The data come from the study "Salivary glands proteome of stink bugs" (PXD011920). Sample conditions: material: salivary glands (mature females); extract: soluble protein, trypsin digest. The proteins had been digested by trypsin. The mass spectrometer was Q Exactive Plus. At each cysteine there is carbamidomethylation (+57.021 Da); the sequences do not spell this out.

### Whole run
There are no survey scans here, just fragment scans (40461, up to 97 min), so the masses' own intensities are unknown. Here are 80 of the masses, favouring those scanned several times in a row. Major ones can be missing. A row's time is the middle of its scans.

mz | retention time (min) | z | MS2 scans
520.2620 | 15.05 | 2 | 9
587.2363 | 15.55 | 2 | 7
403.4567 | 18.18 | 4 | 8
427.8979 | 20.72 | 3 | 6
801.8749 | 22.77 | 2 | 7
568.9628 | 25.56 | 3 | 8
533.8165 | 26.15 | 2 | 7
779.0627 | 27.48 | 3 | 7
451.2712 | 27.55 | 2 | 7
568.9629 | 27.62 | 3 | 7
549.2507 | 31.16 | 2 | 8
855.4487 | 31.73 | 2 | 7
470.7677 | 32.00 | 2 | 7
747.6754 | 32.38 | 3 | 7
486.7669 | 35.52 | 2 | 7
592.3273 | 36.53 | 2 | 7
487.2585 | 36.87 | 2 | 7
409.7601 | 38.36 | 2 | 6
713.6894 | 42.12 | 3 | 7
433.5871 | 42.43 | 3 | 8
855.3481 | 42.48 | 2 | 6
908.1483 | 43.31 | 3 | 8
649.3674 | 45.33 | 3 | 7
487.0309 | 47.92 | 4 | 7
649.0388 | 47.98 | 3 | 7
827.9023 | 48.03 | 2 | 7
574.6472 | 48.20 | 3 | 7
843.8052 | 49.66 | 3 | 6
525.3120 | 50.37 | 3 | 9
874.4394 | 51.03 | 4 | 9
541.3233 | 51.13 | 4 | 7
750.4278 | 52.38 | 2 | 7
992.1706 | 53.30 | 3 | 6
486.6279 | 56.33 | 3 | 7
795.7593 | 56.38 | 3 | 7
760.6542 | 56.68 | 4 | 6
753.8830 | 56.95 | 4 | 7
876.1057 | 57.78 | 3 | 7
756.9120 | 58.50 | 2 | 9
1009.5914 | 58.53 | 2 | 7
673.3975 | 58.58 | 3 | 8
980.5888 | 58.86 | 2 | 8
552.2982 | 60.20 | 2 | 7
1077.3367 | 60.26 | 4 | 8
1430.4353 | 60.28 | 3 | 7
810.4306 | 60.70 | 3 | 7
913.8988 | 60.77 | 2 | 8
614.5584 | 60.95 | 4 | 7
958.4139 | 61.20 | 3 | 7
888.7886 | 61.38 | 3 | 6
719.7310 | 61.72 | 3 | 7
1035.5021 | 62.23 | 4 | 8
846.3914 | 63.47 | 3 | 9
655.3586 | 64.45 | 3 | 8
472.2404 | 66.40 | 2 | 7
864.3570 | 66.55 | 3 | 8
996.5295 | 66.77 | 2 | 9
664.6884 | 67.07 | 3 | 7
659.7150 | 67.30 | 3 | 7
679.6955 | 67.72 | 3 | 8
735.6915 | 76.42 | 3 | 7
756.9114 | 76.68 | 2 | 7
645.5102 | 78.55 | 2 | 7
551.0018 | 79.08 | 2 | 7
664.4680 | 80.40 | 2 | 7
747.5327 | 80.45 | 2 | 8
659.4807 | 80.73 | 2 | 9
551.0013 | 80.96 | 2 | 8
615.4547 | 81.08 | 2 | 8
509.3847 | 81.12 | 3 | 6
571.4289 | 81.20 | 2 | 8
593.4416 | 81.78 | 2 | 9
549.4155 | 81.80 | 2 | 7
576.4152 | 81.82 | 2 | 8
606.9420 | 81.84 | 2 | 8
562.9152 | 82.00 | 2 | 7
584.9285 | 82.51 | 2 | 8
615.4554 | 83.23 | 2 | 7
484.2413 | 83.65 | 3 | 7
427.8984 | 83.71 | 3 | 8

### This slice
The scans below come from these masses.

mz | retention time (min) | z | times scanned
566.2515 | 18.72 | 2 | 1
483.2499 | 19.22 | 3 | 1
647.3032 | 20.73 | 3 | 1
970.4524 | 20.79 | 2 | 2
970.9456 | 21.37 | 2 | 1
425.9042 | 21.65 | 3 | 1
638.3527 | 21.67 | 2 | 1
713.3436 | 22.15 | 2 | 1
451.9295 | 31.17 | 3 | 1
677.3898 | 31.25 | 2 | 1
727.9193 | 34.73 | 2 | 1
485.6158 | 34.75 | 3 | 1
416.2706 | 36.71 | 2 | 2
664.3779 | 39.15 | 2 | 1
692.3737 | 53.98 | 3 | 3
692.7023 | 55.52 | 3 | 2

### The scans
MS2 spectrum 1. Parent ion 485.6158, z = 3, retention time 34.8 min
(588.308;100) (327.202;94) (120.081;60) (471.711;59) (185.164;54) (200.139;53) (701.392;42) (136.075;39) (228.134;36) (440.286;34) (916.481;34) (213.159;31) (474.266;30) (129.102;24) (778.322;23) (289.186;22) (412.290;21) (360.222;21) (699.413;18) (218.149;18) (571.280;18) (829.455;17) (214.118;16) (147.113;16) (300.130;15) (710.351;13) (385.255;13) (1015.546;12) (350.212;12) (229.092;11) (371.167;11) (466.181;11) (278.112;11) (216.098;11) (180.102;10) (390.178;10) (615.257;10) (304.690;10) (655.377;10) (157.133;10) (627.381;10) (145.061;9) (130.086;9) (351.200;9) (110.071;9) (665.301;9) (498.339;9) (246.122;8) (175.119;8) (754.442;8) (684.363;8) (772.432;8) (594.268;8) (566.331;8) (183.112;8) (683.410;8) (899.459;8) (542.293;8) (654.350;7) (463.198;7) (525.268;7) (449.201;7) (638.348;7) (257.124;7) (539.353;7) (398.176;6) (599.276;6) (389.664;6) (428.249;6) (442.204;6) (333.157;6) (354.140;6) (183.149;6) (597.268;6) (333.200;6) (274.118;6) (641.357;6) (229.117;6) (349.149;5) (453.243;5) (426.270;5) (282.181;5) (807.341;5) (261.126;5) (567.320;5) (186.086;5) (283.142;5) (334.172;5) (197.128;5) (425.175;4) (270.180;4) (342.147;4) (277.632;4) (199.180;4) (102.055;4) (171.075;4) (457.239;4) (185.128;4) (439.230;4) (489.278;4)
Fragment assignments:
ion	m/z
y6	588.308
b3	327.202
a2	185.164
y2-18	200.139
y7	701.392
internal NI	228.134
b4	440.286
y10	916.481
b2	213.159
y5	474.266
y1-18	129.102
y3	289.186
a4	412.290
y4	360.222
y2	218.149
y6-17	571.280
y9	829.455
internal VN	214.118
y1	147.113
internal NNA	300.130
y11	1015.546
internal NN	229.092
internal NNAA	371.167
internal SGA	216.098
internal AL-28	157.133
internal SG	145.061
y1-17	130.086
y7^2	351.200
b8	754.442
y7-17	684.363
y8	772.432
b7	683.410
y10-17	899.459
internal NAA	257.124
b5	539.353
internal VNIV	426.270
internal NA	186.086
y5-17	457.239
internal AL	185.128
Proposed peptides:
1) IVNIVSGALNNAAAK	99%

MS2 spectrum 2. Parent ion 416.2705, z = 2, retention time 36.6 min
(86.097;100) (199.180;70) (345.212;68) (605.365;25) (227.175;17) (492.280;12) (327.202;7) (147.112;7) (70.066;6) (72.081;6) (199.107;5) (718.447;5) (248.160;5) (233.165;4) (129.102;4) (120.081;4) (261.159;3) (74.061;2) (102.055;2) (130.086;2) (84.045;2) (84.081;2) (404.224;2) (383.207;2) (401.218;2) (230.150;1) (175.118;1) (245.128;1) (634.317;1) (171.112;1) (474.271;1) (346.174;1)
Fragment assignments:
ion	m/z
immonium L/I	86.097
a2	199.180
y3	345.212
y5	605.365
b2	227.175
y4	492.280
y3-18	327.202
y1	147.112
immonium P	70.066
internal PT	199.107
y6	718.447
y2	248.160
internal LF-28	233.165
y1-18	129.102
immonium F	120.081
internal LF	261.159
immonium T	74.061
y1-17	130.086
immonium K-17	84.081
y2-18	230.150
internal FP	245.128
internal PT-28	171.112
y4-18	474.271
internal FPT	346.174
Proposed peptides:
1) LILFPTK	99%

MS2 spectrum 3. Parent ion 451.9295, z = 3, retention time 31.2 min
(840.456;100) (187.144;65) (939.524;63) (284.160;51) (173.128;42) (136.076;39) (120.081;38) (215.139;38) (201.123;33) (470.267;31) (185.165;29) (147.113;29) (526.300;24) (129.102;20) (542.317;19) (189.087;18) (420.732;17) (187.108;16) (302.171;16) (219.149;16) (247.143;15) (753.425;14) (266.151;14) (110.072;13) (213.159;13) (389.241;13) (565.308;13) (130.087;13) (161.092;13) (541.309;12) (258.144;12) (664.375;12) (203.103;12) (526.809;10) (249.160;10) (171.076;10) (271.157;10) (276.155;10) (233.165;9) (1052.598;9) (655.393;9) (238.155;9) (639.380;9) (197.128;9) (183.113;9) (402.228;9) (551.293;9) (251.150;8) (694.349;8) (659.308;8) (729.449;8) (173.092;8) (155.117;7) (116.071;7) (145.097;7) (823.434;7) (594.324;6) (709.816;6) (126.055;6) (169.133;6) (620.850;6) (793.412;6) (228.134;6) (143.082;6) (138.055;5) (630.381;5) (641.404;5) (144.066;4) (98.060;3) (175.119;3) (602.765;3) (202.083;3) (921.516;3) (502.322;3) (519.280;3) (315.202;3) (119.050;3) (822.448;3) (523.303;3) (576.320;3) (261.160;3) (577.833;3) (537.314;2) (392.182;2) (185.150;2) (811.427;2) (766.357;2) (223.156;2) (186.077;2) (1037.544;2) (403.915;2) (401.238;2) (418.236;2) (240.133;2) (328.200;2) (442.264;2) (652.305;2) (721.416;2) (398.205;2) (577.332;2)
Fragment assignments:
ion	m/z
y7	840.456
internal TL-28	187.144
y8	939.524
b3-18	284.160
a2	173.128
internal TL	215.139
b2	201.123
y8^2	470.267
internal LV-28	185.165
y1	147.113
y4	526.300
y1-18	129.102
internal ST	189.087
y7^2	420.732
internal VS	187.108
b3	302.171
y6	753.425
immonium H	110.072
internal LV	213.159
y3	389.241
y1-17	130.087
internal ST-28	161.092
y2-18	258.144
y9^2	526.809
internal ST-18	171.076
y2	276.155
y5	639.380
internal TL-18	197.128
b2-18	183.113
internal LH	251.150
y7-17	823.434
y11^2	620.850
internal NL	228.134
internal SN	202.083
y8-18	921.516
y7-18	822.448
y10^2 iso1	577.833
internal LH-28	223.156
internal STLV	401.238
y10^2	577.332
Proposed peptides:
1) ISTLVSNLHIEK	99%

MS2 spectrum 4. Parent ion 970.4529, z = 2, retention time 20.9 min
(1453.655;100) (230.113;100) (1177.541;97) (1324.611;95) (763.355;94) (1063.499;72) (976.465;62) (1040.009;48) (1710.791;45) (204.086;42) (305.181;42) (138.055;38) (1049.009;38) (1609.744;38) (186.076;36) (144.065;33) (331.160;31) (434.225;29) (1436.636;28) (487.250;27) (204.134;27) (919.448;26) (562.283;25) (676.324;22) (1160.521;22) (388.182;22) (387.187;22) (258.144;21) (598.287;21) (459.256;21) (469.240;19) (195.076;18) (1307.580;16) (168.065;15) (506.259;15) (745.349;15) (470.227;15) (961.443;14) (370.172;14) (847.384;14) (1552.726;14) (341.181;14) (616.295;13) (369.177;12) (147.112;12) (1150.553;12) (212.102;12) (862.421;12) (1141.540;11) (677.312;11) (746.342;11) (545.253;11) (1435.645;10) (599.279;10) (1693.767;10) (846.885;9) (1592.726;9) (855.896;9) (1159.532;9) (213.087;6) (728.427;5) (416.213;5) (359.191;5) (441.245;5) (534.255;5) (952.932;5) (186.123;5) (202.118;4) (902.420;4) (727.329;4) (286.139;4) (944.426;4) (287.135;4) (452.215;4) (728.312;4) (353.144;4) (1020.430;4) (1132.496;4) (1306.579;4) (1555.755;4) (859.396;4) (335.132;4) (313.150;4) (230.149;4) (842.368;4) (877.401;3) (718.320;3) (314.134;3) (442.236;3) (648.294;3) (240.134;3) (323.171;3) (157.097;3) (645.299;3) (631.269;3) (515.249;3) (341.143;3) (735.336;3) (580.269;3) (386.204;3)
Fragment assignments:
ion	m/z
y14	1453.655
b2	230.113
b12	1177.541
y13	1324.611
b7	763.355
y11	1063.499
y10	976.465
y17	1710.791
y3	305.181
y16	1609.744
b3	331.160
y4	434.225
y14-17	1436.636
b5	487.250
y2	204.134
y9	919.448
y5	562.283
y6	676.324
b12-17	1160.521
b4	388.182
internal TGVE	387.187
internal TGV	258.144
b6-18	598.287
a5	459.256
b5-18	469.240
y13-17	1307.580
b7-18	745.349
b5-17	470.227
precursor-18^2	961.443
b4-18	370.172
y17-17^2	847.384
y15	1552.726
b6	616.295
y1	147.112
b2-18	212.102
y8	862.421
b7-17	746.342
y5-17	545.253
y14-18	1435.645
y17-17	1693.767
y17-18^2	846.885
y16-17	1592.726
y17^2	855.896
b12-18	1159.532
b2-17	213.087
y4-18	416.213
y2-18	186.123
a2	202.118
y9-17	902.420
y14^2	727.329
internal GVE	286.139
internal QTG	287.135
b8-18	859.396
b3-18	313.150
b8	877.401
y14-18^2	718.320
b3-17	314.134
internal TGV-18	240.134
internal GV	157.097
y12-18^2	580.269
internal QTGV	386.204
Proposed peptides:
1) TQTGVEFNSGGVSNQETGK	99%

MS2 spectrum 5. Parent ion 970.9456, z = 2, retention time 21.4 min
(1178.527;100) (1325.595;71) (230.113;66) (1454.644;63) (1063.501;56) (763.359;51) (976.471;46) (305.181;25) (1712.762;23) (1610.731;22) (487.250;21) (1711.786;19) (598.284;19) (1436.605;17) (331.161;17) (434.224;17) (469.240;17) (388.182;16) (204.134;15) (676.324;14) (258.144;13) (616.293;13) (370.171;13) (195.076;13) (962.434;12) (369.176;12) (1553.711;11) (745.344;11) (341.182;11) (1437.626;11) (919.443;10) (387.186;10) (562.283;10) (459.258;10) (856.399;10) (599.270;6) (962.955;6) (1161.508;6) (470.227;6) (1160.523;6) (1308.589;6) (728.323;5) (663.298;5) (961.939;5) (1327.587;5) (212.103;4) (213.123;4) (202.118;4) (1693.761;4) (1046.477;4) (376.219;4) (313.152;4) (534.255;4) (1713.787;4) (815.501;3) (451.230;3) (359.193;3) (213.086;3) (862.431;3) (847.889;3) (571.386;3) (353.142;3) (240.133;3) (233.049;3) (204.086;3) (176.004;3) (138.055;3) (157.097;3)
Compared with scan 4, the neutral mass is about 0.99 Da heavier. The peaks in common include that scan's y3, y4, y5, y6, y8, y9, y10 and y11. Moved by the same mass: that scan's b12 to 1178.527, y13 to 1325.595, y14 to 1454.644, y15 to 1553.711, y16 to 1610.731.
Fragment assignments:
ion	m/z
b12	1178.527
y13	1325.595
b2	230.113
y14	1454.644
y11	1063.501
b7	763.359
y10	976.471
y3	305.181
y16	1610.731
b5	487.250
y17	1711.786
b6-18	598.284
b3	331.161
y4	434.224
b5-18	469.240
b4	388.182
y2	204.134
y6	676.324
internal TGV	258.144
b6	616.293
b4-18	370.171
precursor-17^2	962.434
y15	1553.711
b7-18	745.344
y9	919.443
internal TGVE	387.186
y5	562.283
a5	459.258
y17^2	856.399
b6-17	599.270
b12-17	1161.508
b5-17	470.227
b12-18	1160.523
y13^2	663.298
precursor-18^2	961.939
b2-18	212.103
a2	202.118
y17-18	1693.761
y11-17	1046.477
b3-18	313.152
b2-17	213.086
y8	862.431
internal TGV-18	240.133
internal GV	157.097
Proposed peptides:
1) TQTGVEFN(+0.98)SGGVSNQETGK	99%

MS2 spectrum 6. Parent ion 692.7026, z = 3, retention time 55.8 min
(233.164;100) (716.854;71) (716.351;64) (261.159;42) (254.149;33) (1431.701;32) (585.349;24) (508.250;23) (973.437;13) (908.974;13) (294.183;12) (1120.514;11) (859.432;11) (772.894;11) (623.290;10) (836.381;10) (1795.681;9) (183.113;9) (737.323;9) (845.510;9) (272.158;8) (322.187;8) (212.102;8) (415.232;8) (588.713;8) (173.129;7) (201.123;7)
Fragment assignments:
ion	m/z
a2	233.164
y12^2 iso1	716.854
y12^2	716.351
b2	261.159
internal VTA-18	254.149
y12	1431.701
y4	508.250
y8	973.437
y9	1120.514
y13^2	772.894
y7	836.381
internal VT-18	183.113
y6	737.323
internal VTA	272.158
y2	322.187
internal VT-28	173.129
internal VT	201.123
Proposed peptides:
1) FIVTALPTIFHVNN(+0.98)GEFR	95%
2) FIVTALPTIFHVN(+0.98)NGEFR	5%
Positional isomers that this scan does not fully resolve.

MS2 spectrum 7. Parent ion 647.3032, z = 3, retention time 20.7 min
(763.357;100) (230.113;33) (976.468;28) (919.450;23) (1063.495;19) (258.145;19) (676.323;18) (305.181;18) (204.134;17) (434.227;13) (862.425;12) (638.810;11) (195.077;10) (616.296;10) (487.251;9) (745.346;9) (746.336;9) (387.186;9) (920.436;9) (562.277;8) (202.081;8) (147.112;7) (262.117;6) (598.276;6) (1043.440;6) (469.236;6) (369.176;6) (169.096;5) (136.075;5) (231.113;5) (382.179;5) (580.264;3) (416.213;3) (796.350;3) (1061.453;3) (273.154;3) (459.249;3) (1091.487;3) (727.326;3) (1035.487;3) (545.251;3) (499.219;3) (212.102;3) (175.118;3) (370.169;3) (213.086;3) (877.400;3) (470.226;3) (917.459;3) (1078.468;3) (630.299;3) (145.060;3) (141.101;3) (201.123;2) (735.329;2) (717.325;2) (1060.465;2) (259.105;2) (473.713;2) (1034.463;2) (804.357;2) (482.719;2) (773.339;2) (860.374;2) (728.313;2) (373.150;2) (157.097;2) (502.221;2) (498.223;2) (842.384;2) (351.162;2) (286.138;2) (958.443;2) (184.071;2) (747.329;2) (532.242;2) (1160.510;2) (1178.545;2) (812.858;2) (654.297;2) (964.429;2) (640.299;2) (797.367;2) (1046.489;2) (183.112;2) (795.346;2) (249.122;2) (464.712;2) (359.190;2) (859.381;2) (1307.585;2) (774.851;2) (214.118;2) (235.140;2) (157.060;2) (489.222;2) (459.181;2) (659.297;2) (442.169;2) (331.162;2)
Same neutral mass as scan 4, at another charge and at about the same time. Shared peaks include scan 4's y4, y5, y6, y8, y9, y10, y11 and y14^2.
Fragment assignments:
ion	m/z
b7	763.357
b2	230.113
y10	976.468
y9	919.450
y11	1063.495
internal TGV	258.145
y6	676.323
y3	305.181
y2	204.134
y4	434.227
y8	862.425
b6	616.296
b5	487.251
b7-18	745.346
b7-17	746.336
internal TGVE	387.186
y5	562.277
internal NS	202.081
y1	147.112
internal FN	262.117
b6-18	598.276
b5-18	469.236
y7^2	382.179
y12-18^2	580.264
y4-18	416.213
b11-17	1061.453
y14^2	727.326
y5-17	545.251
b2-18	212.102
b4-18	370.169
b2-17	213.086
b8	877.400
b5-17	470.226
b11	1078.468
internal SG	145.060
b11-18	1060.465
internal NSG	259.105
b8-17	860.374
internal GV	157.097
internal GVE	286.138
y10-18	958.443
internal NS-18	184.071
b12-17	1160.510
y13-17^2	654.297
b9	964.429
y11-17	1046.489
b8-18	859.381
y13-17	1307.585
internal GGV	214.118
internal SNQE	459.181
y6-17	659.297
b3	331.162
Proposed peptides:
1) TQTGVEFNSGGVSNQETGK	99%

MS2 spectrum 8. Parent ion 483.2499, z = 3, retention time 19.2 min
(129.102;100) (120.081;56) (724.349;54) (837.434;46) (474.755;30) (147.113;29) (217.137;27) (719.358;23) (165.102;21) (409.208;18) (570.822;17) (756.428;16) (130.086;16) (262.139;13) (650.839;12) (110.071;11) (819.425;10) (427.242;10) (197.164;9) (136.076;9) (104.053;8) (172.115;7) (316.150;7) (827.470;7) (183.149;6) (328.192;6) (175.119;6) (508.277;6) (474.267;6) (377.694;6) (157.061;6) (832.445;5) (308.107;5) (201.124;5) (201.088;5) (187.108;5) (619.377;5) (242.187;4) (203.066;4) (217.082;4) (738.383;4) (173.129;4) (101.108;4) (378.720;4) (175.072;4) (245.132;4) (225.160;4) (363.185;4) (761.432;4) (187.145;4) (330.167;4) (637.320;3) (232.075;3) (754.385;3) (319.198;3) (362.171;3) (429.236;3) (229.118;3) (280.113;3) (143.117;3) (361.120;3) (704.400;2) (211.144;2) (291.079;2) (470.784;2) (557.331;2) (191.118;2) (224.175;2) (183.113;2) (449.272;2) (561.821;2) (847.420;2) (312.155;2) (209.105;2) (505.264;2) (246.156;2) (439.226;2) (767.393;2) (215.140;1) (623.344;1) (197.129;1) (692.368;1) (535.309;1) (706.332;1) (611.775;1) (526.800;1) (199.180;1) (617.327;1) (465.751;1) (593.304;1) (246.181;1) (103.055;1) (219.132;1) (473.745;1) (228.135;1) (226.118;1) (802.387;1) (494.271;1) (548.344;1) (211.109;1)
Fragment assignments:
ion	m/z
y1-18	129.102
immonium F	120.081
y1	147.113
y11^2	570.822
y7	756.428
y1-17	130.086
y12^2	650.839
immonium H	110.071
y8	827.470
b2	308.107
y6	619.377
immonium K	101.108
y7^2	378.720
a2	280.113
internal CAE	361.120
y9^2	470.784
y4	449.272
y11-18^2	561.821
y10^2	535.309
y10-17^2	526.800
y5	548.344
Proposed peptides:
1) FCAEIAHAVSSKK	99%

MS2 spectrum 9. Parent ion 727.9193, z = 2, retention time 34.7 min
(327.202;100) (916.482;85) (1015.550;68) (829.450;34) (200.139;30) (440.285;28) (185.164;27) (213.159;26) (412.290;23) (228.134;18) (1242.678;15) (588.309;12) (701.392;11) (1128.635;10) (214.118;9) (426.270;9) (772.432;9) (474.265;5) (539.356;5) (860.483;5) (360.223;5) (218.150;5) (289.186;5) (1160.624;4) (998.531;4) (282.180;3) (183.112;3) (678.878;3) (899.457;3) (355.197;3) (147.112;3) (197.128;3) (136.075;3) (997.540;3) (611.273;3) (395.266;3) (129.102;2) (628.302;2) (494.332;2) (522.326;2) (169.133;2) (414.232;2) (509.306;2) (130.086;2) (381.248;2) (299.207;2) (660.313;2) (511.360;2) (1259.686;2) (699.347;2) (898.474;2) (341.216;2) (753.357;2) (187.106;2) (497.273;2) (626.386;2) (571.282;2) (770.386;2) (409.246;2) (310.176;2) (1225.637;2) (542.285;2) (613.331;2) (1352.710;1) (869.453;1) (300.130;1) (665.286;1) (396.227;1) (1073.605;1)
The same neutral mass as scan 1, in a different charge state and at about the same time. Recurring here: that scan's y4, y5, y6, y7, y8, y9, y10 and y11.
Fragment assignments:
ion	m/z
b3	327.202
y10	916.482
y11	1015.550
y9	829.450
y2-18	200.139
b4	440.285
a2	185.164
b2	213.159
a4	412.290
internal NI	228.134
y13	1242.678
y6	588.309
y7	701.392
y12	1128.635
internal VN	214.118
internal VNIV	426.270
y8	772.432
y5	474.265
b5	539.356
y4	360.223
y2	218.150
y3	289.186
y11-17	998.531
y10-17	899.457
y1	147.112
y11-18	997.540
y1-18	129.102
b5-17	522.326
internal NIVS	414.232
y1-17	130.086
a3	299.207
a5	511.360
y10-18	898.474
internal VS	187.106
b6	626.386
y6-17	571.282
b3-17	310.176
y13-17^2	613.331
internal NNA	300.130
Proposed peptides:
1) IVNIVSGALNNAAAK	99%
Another precursor seems to contribute: VPVSNVSVVDLTAR [z=2] - b2 197.128, b5 497.273, y8 860.483, y11 1160.624, y12 1259.686

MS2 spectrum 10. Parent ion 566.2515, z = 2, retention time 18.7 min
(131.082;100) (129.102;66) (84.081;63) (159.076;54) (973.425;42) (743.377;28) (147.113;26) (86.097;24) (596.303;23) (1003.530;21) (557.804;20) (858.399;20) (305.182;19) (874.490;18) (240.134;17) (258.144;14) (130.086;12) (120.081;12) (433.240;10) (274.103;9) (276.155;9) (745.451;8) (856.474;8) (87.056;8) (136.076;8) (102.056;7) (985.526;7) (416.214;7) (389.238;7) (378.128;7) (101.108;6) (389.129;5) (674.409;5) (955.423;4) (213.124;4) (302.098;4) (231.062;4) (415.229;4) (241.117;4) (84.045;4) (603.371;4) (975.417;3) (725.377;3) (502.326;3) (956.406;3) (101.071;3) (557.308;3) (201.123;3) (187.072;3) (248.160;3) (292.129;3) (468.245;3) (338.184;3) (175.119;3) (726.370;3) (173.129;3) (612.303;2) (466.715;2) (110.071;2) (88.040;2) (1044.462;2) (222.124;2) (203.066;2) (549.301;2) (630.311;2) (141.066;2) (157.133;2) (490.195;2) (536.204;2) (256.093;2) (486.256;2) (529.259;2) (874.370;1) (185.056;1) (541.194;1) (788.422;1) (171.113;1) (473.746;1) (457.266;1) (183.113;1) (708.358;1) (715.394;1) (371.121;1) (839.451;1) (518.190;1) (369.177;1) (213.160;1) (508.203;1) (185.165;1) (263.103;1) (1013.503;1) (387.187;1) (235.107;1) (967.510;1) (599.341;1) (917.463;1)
Fragment assignments:
ion	m/z
a2	131.082
y1-18	129.102
immonium K-17	84.081
b2	159.076
y8	973.425
y6	743.377
y1	147.113
y5	596.303
y7	858.399
y3	305.182
y1-17	130.086
immonium F	120.081
y4	433.240
b3	274.103
immonium Y	136.076
y4-17	416.214
internal DDF	378.128
immonium K	101.108
b4	389.129
y8-18	955.423
internal ADD	302.098
internal DD	231.062
y4-18	415.229
immonium Q-17	84.045
y8-17	956.406
immonium Q	101.071
internal AD	187.072
y2	248.160
internal YQ	292.129
immonium D	88.040
y9	1044.462
internal DD-28	203.066
b2-18	141.066
b5	536.204
b3-18	256.093
internal DDFY	541.194
b4-18	371.121
b5-18	518.190
a5	508.203
internal DF	263.103
internal DF-28	235.107
Proposed peptides:
1) SADDFYQGTK	99%
Another precursor seems to contribute: KEEAATLLEK [z=2] - b2 258.144, y2 276.155, b3 387.187, y3 389.238, y4 502.326, b5 529.259, y5 603.371, b6 630.311, y6 674.409, b8 856.474, y8 874.490, b9 985.526, y9 1003.530

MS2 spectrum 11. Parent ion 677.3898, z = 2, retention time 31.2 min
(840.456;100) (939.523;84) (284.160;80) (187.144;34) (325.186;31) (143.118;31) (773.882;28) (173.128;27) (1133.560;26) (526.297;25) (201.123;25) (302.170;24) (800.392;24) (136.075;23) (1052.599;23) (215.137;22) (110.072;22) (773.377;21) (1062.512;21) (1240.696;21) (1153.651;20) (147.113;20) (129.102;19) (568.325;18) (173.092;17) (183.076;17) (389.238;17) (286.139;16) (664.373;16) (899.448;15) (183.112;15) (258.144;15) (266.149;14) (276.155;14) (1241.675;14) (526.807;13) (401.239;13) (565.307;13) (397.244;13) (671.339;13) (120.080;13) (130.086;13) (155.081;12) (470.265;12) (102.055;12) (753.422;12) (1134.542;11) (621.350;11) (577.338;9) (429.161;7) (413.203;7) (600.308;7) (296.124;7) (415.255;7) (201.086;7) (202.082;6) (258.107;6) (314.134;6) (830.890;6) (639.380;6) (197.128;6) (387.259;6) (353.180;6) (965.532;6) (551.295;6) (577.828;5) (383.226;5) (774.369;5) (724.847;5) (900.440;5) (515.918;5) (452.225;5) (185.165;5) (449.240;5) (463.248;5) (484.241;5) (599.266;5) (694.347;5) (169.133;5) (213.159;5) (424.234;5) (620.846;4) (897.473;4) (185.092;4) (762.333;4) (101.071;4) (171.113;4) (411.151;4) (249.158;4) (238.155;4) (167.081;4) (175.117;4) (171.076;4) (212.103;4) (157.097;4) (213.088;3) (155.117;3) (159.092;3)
Same neutral mass as scan 3, in a different charge state and at about the same time. Shared peaks include that scan's y4, y5, y6, y7, y8, y8^2, y9^2 and y11^2.
Fragment assignments:
ion	m/z
y7	840.456
y8	939.523
b3-18	284.160
internal TL-28	187.144
a2	173.128
y4	526.297
b2	201.123
b3	302.170
y9	1052.599
internal TL	215.137
immonium H	110.072
y11	1240.696
y10	1153.651
y1	147.113
y1-18	129.102
y10-18^2	568.325
y3	389.238
b2-18	183.112
y2-18	258.144
y2	276.155
y9^2	526.807
internal STLV	401.239
b4-18	397.244
y1-17	130.086
y8^2	470.265
immonium E	102.055
y6	753.422
b4	415.255
internal SN	202.082
y5	639.380
internal TL-18	197.128
a4	387.259
b9	965.532
internal SNLH	452.225
internal LV-28	185.165
internal LV	213.159
y11^2	620.846
Proposed peptides:
1) ISTLVSNLHIEK	99%

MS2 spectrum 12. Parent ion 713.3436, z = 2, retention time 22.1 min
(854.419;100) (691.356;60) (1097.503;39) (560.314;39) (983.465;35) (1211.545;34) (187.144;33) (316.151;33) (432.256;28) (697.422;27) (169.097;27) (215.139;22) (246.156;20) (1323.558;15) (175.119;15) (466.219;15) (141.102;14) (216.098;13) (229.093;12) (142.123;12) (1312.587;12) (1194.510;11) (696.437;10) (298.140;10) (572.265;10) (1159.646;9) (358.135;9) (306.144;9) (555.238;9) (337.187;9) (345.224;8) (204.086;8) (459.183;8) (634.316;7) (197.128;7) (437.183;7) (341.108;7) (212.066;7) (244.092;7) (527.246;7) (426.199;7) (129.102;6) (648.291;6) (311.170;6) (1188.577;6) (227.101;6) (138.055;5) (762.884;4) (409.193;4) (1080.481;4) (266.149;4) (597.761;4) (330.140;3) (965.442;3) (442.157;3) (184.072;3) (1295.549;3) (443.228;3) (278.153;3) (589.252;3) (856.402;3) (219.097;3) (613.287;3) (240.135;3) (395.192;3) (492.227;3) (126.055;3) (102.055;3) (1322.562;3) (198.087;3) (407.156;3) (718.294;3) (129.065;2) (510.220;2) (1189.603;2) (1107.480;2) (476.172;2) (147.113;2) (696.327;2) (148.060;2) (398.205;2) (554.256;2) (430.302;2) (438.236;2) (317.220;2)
Fragment assignments:
ion	m/z
y7	854.419
y6	691.356
y9	1097.503
y5	560.314
y8	983.465
y10	1211.545
a2	187.144
y4	432.256
b2	215.139
y2	246.156
y1	175.119
internal TN	216.098
internal NN	229.093
y11	1312.587
y10-17	1194.510
b5	572.265
internal NNE	358.135
b5-17	555.238
y3	345.224
internal TNNE	459.183
b2-18	197.128
internal NE	244.092
b4-17	426.199
y11-17^2	648.291
b3-18	311.170
y9-17	1080.481
y10-17^2	597.761
internal TNN	330.140
y8-18	965.442
b4	443.228
immonium E	102.055
internal TN-18	198.087
internal NEY	407.156
b5-18	554.256
Proposed peptides:
1) ITNNEYMQSVAR	99%

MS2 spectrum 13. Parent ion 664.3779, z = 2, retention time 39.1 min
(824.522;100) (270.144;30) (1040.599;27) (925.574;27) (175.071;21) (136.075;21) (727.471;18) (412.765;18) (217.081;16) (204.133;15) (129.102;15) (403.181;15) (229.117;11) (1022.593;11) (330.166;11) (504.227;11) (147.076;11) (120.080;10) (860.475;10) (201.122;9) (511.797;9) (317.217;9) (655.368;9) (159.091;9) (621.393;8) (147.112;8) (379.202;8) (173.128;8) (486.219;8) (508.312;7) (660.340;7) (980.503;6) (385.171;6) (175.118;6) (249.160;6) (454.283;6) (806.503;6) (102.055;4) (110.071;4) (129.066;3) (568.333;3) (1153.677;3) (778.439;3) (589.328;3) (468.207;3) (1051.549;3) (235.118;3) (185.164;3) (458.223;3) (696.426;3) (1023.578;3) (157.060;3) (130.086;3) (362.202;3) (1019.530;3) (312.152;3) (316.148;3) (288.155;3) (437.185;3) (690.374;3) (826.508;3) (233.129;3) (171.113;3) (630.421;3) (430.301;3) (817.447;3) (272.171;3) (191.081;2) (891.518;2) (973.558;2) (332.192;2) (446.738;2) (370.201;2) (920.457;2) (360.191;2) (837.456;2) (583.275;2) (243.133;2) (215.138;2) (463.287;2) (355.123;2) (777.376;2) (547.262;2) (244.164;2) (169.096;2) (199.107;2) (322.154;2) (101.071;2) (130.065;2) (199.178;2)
Fragment assignments:
ion	m/z
y8	824.522
b3-18	270.144
y10	1040.599
y9	925.574
b2	175.071
y7	727.471
y8^2	412.765
internal DT	217.081
y2	204.133
y1-18	129.102
b4	403.181
internal LD	229.117
y10-18	1022.593
internal LDT	330.166
b5	504.227
a2	147.076
internal SL	201.122
y10-18^2	511.797
y3	317.217
precursor-18^2	655.368
internal PPSLLL	621.393
y1	147.112
internal SL-28	173.128
b5-18	486.219
internal PPSLL	508.312
b4-18	385.171
y9-18^2	454.283
y8-18	806.503
y11-18^2	568.333
y11	1153.677
y10-17	1023.578
b2-18	157.060
y1-17	130.086
internal LDT-18	312.152
internal SLD	316.148
b3	288.155
internal LG	171.113
y6	630.421
y4	430.301
b6-18	583.275
y9^2	463.287
internal TP	199.107
Proposed peptides:
1) SSLDTPPSLLLGK	99%

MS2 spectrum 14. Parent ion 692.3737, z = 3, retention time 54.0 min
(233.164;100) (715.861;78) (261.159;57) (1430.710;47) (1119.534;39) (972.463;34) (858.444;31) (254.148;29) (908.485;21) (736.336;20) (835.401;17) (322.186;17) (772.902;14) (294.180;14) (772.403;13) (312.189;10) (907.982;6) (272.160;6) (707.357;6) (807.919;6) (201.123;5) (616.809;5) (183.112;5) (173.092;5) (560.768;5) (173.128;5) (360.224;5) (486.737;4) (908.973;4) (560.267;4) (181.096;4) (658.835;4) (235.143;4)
Compared with scan 6, the neutral mass is about 0.99 Da lighter. Shared peaks include that scan's b2 and y2. Shifted by that mass: that scan's y6 to 736.336, y7 to 835.401, y8 to 972.463, y9 to 1119.534, y12 to 1430.710.
Fragment assignments:
ion	m/z
a2	233.164
y12^2	715.861
b2	261.159
y12	1430.710
y9	1119.534
y8	972.463
y15^2	858.444
internal VTA-18	254.148
y6	736.336
y7	835.401
y2	322.186
y13^2 iso1	772.902
internal LPT-18	294.180
y13^2	772.403
internal LPT	312.189
y16^2	907.982
internal VTA	272.160
y12-17^2	707.357
y14^2	807.919
internal VT	201.123
y10^2	616.809
internal VT-18	183.112
internal TA	173.092
y9^2 iso1	560.768
internal VT-28	173.128
b3	360.224
y8^2	486.737
y9^2	560.267
Proposed peptides:
1) FIVTALPTIFHVNNGEFR	99%

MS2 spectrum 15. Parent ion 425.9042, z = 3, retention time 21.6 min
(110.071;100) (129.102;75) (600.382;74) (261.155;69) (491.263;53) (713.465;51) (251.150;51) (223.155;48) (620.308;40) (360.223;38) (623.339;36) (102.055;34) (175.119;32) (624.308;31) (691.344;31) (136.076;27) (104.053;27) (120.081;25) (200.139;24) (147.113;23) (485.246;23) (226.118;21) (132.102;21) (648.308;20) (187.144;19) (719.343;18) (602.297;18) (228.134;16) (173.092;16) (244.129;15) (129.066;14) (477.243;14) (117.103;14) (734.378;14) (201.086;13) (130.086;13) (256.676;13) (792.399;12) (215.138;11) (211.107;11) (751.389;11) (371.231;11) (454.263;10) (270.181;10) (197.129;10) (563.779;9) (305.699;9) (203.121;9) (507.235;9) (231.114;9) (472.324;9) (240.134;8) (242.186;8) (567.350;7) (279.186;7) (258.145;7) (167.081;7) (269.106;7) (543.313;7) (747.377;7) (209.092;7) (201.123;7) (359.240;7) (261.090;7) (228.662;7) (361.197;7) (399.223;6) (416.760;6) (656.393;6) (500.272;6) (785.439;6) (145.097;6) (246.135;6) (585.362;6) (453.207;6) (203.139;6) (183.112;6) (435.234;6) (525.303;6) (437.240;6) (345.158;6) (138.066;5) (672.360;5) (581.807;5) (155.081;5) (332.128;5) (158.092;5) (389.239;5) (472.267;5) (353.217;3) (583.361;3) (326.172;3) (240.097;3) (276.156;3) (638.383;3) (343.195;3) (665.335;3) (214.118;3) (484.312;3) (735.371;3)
Fragment assignments:
ion	m/z
y1-18	129.102
y2	261.155
y4	491.263
y5	620.308
y3	360.223
immonium E	102.055
y6	691.344
immonium M	104.053
y1	147.113
y5-18	602.297
y2-17	244.129
y1-17	130.086
y7	792.399
b3	371.231
b2	242.186
b5-18	567.350
b6	656.393
b7	785.439
y4^2	246.135
b5	585.362
internal MVN	345.158
y10^2	581.807
internal AEM	332.128
b3-18	353.217
b6-18	638.383
y3-17	343.195
b4	484.312
Proposed peptides:
1) LKELTAEMVNK	99%

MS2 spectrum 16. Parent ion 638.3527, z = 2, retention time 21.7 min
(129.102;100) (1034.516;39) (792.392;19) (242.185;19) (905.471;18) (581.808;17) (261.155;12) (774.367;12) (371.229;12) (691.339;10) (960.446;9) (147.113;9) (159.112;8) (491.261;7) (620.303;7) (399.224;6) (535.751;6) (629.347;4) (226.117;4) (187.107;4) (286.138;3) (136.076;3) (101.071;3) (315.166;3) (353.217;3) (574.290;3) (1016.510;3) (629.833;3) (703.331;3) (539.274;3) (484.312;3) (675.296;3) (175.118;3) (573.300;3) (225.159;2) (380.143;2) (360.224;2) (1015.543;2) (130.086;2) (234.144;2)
Same neutral mass as scan 15, at another charge and at about the same time. Recurring here: that scan's y1, y2, y3, y4, y5, y6, y7 and y10^2.
Fragment assignments:
ion	m/z
y1-18	129.102
y9	1034.516
y7	792.392
b2	242.185
y8	905.471
y10^2	581.808
y2	261.155
y7-18	774.367
b3	371.229
y6	691.339
y1	147.113
y4	491.261
y5	620.303
precursor-18^2	629.347
b3-18	353.217
y9-18	1016.510
precursor-17^2	629.833
b4	484.312
y10-17^2	573.300
b2-17	225.159
y3	360.224
b9	1015.543
y1-17	130.086
Proposed peptides:
1) LKELTAEMVNK	99%

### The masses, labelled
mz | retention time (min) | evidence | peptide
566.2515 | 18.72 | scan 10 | SADDFYQGTK
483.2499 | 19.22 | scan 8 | FCAEIAHAVSSKK
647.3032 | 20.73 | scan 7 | TQTGVEFNSGGVSNQETGK
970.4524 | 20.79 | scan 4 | TQTGVEFNSGGVSNQETGK
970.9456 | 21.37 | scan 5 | TQTGVEFN(+0.98)SGGVSNQETGK
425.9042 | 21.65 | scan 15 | LKELTAEMVNK
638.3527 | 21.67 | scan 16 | LKELTAEMVNK
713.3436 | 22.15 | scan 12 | ITNNEYMQSVAR
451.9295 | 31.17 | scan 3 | ISTLVSNLHIEK
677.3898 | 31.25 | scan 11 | ISTLVSNLHIEK
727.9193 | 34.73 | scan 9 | IVNIVSGALNNAAAK
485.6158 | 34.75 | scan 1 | IVNIVSGALNNAAAK
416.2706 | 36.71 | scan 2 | LILFPTK
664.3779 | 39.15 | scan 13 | SSLDTPPSLLLGK
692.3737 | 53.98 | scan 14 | FIVTALPTIFHVNNGEFR
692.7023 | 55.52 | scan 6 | FIVTALPTIFHVNN(+0.98)GEFR (site uncertain)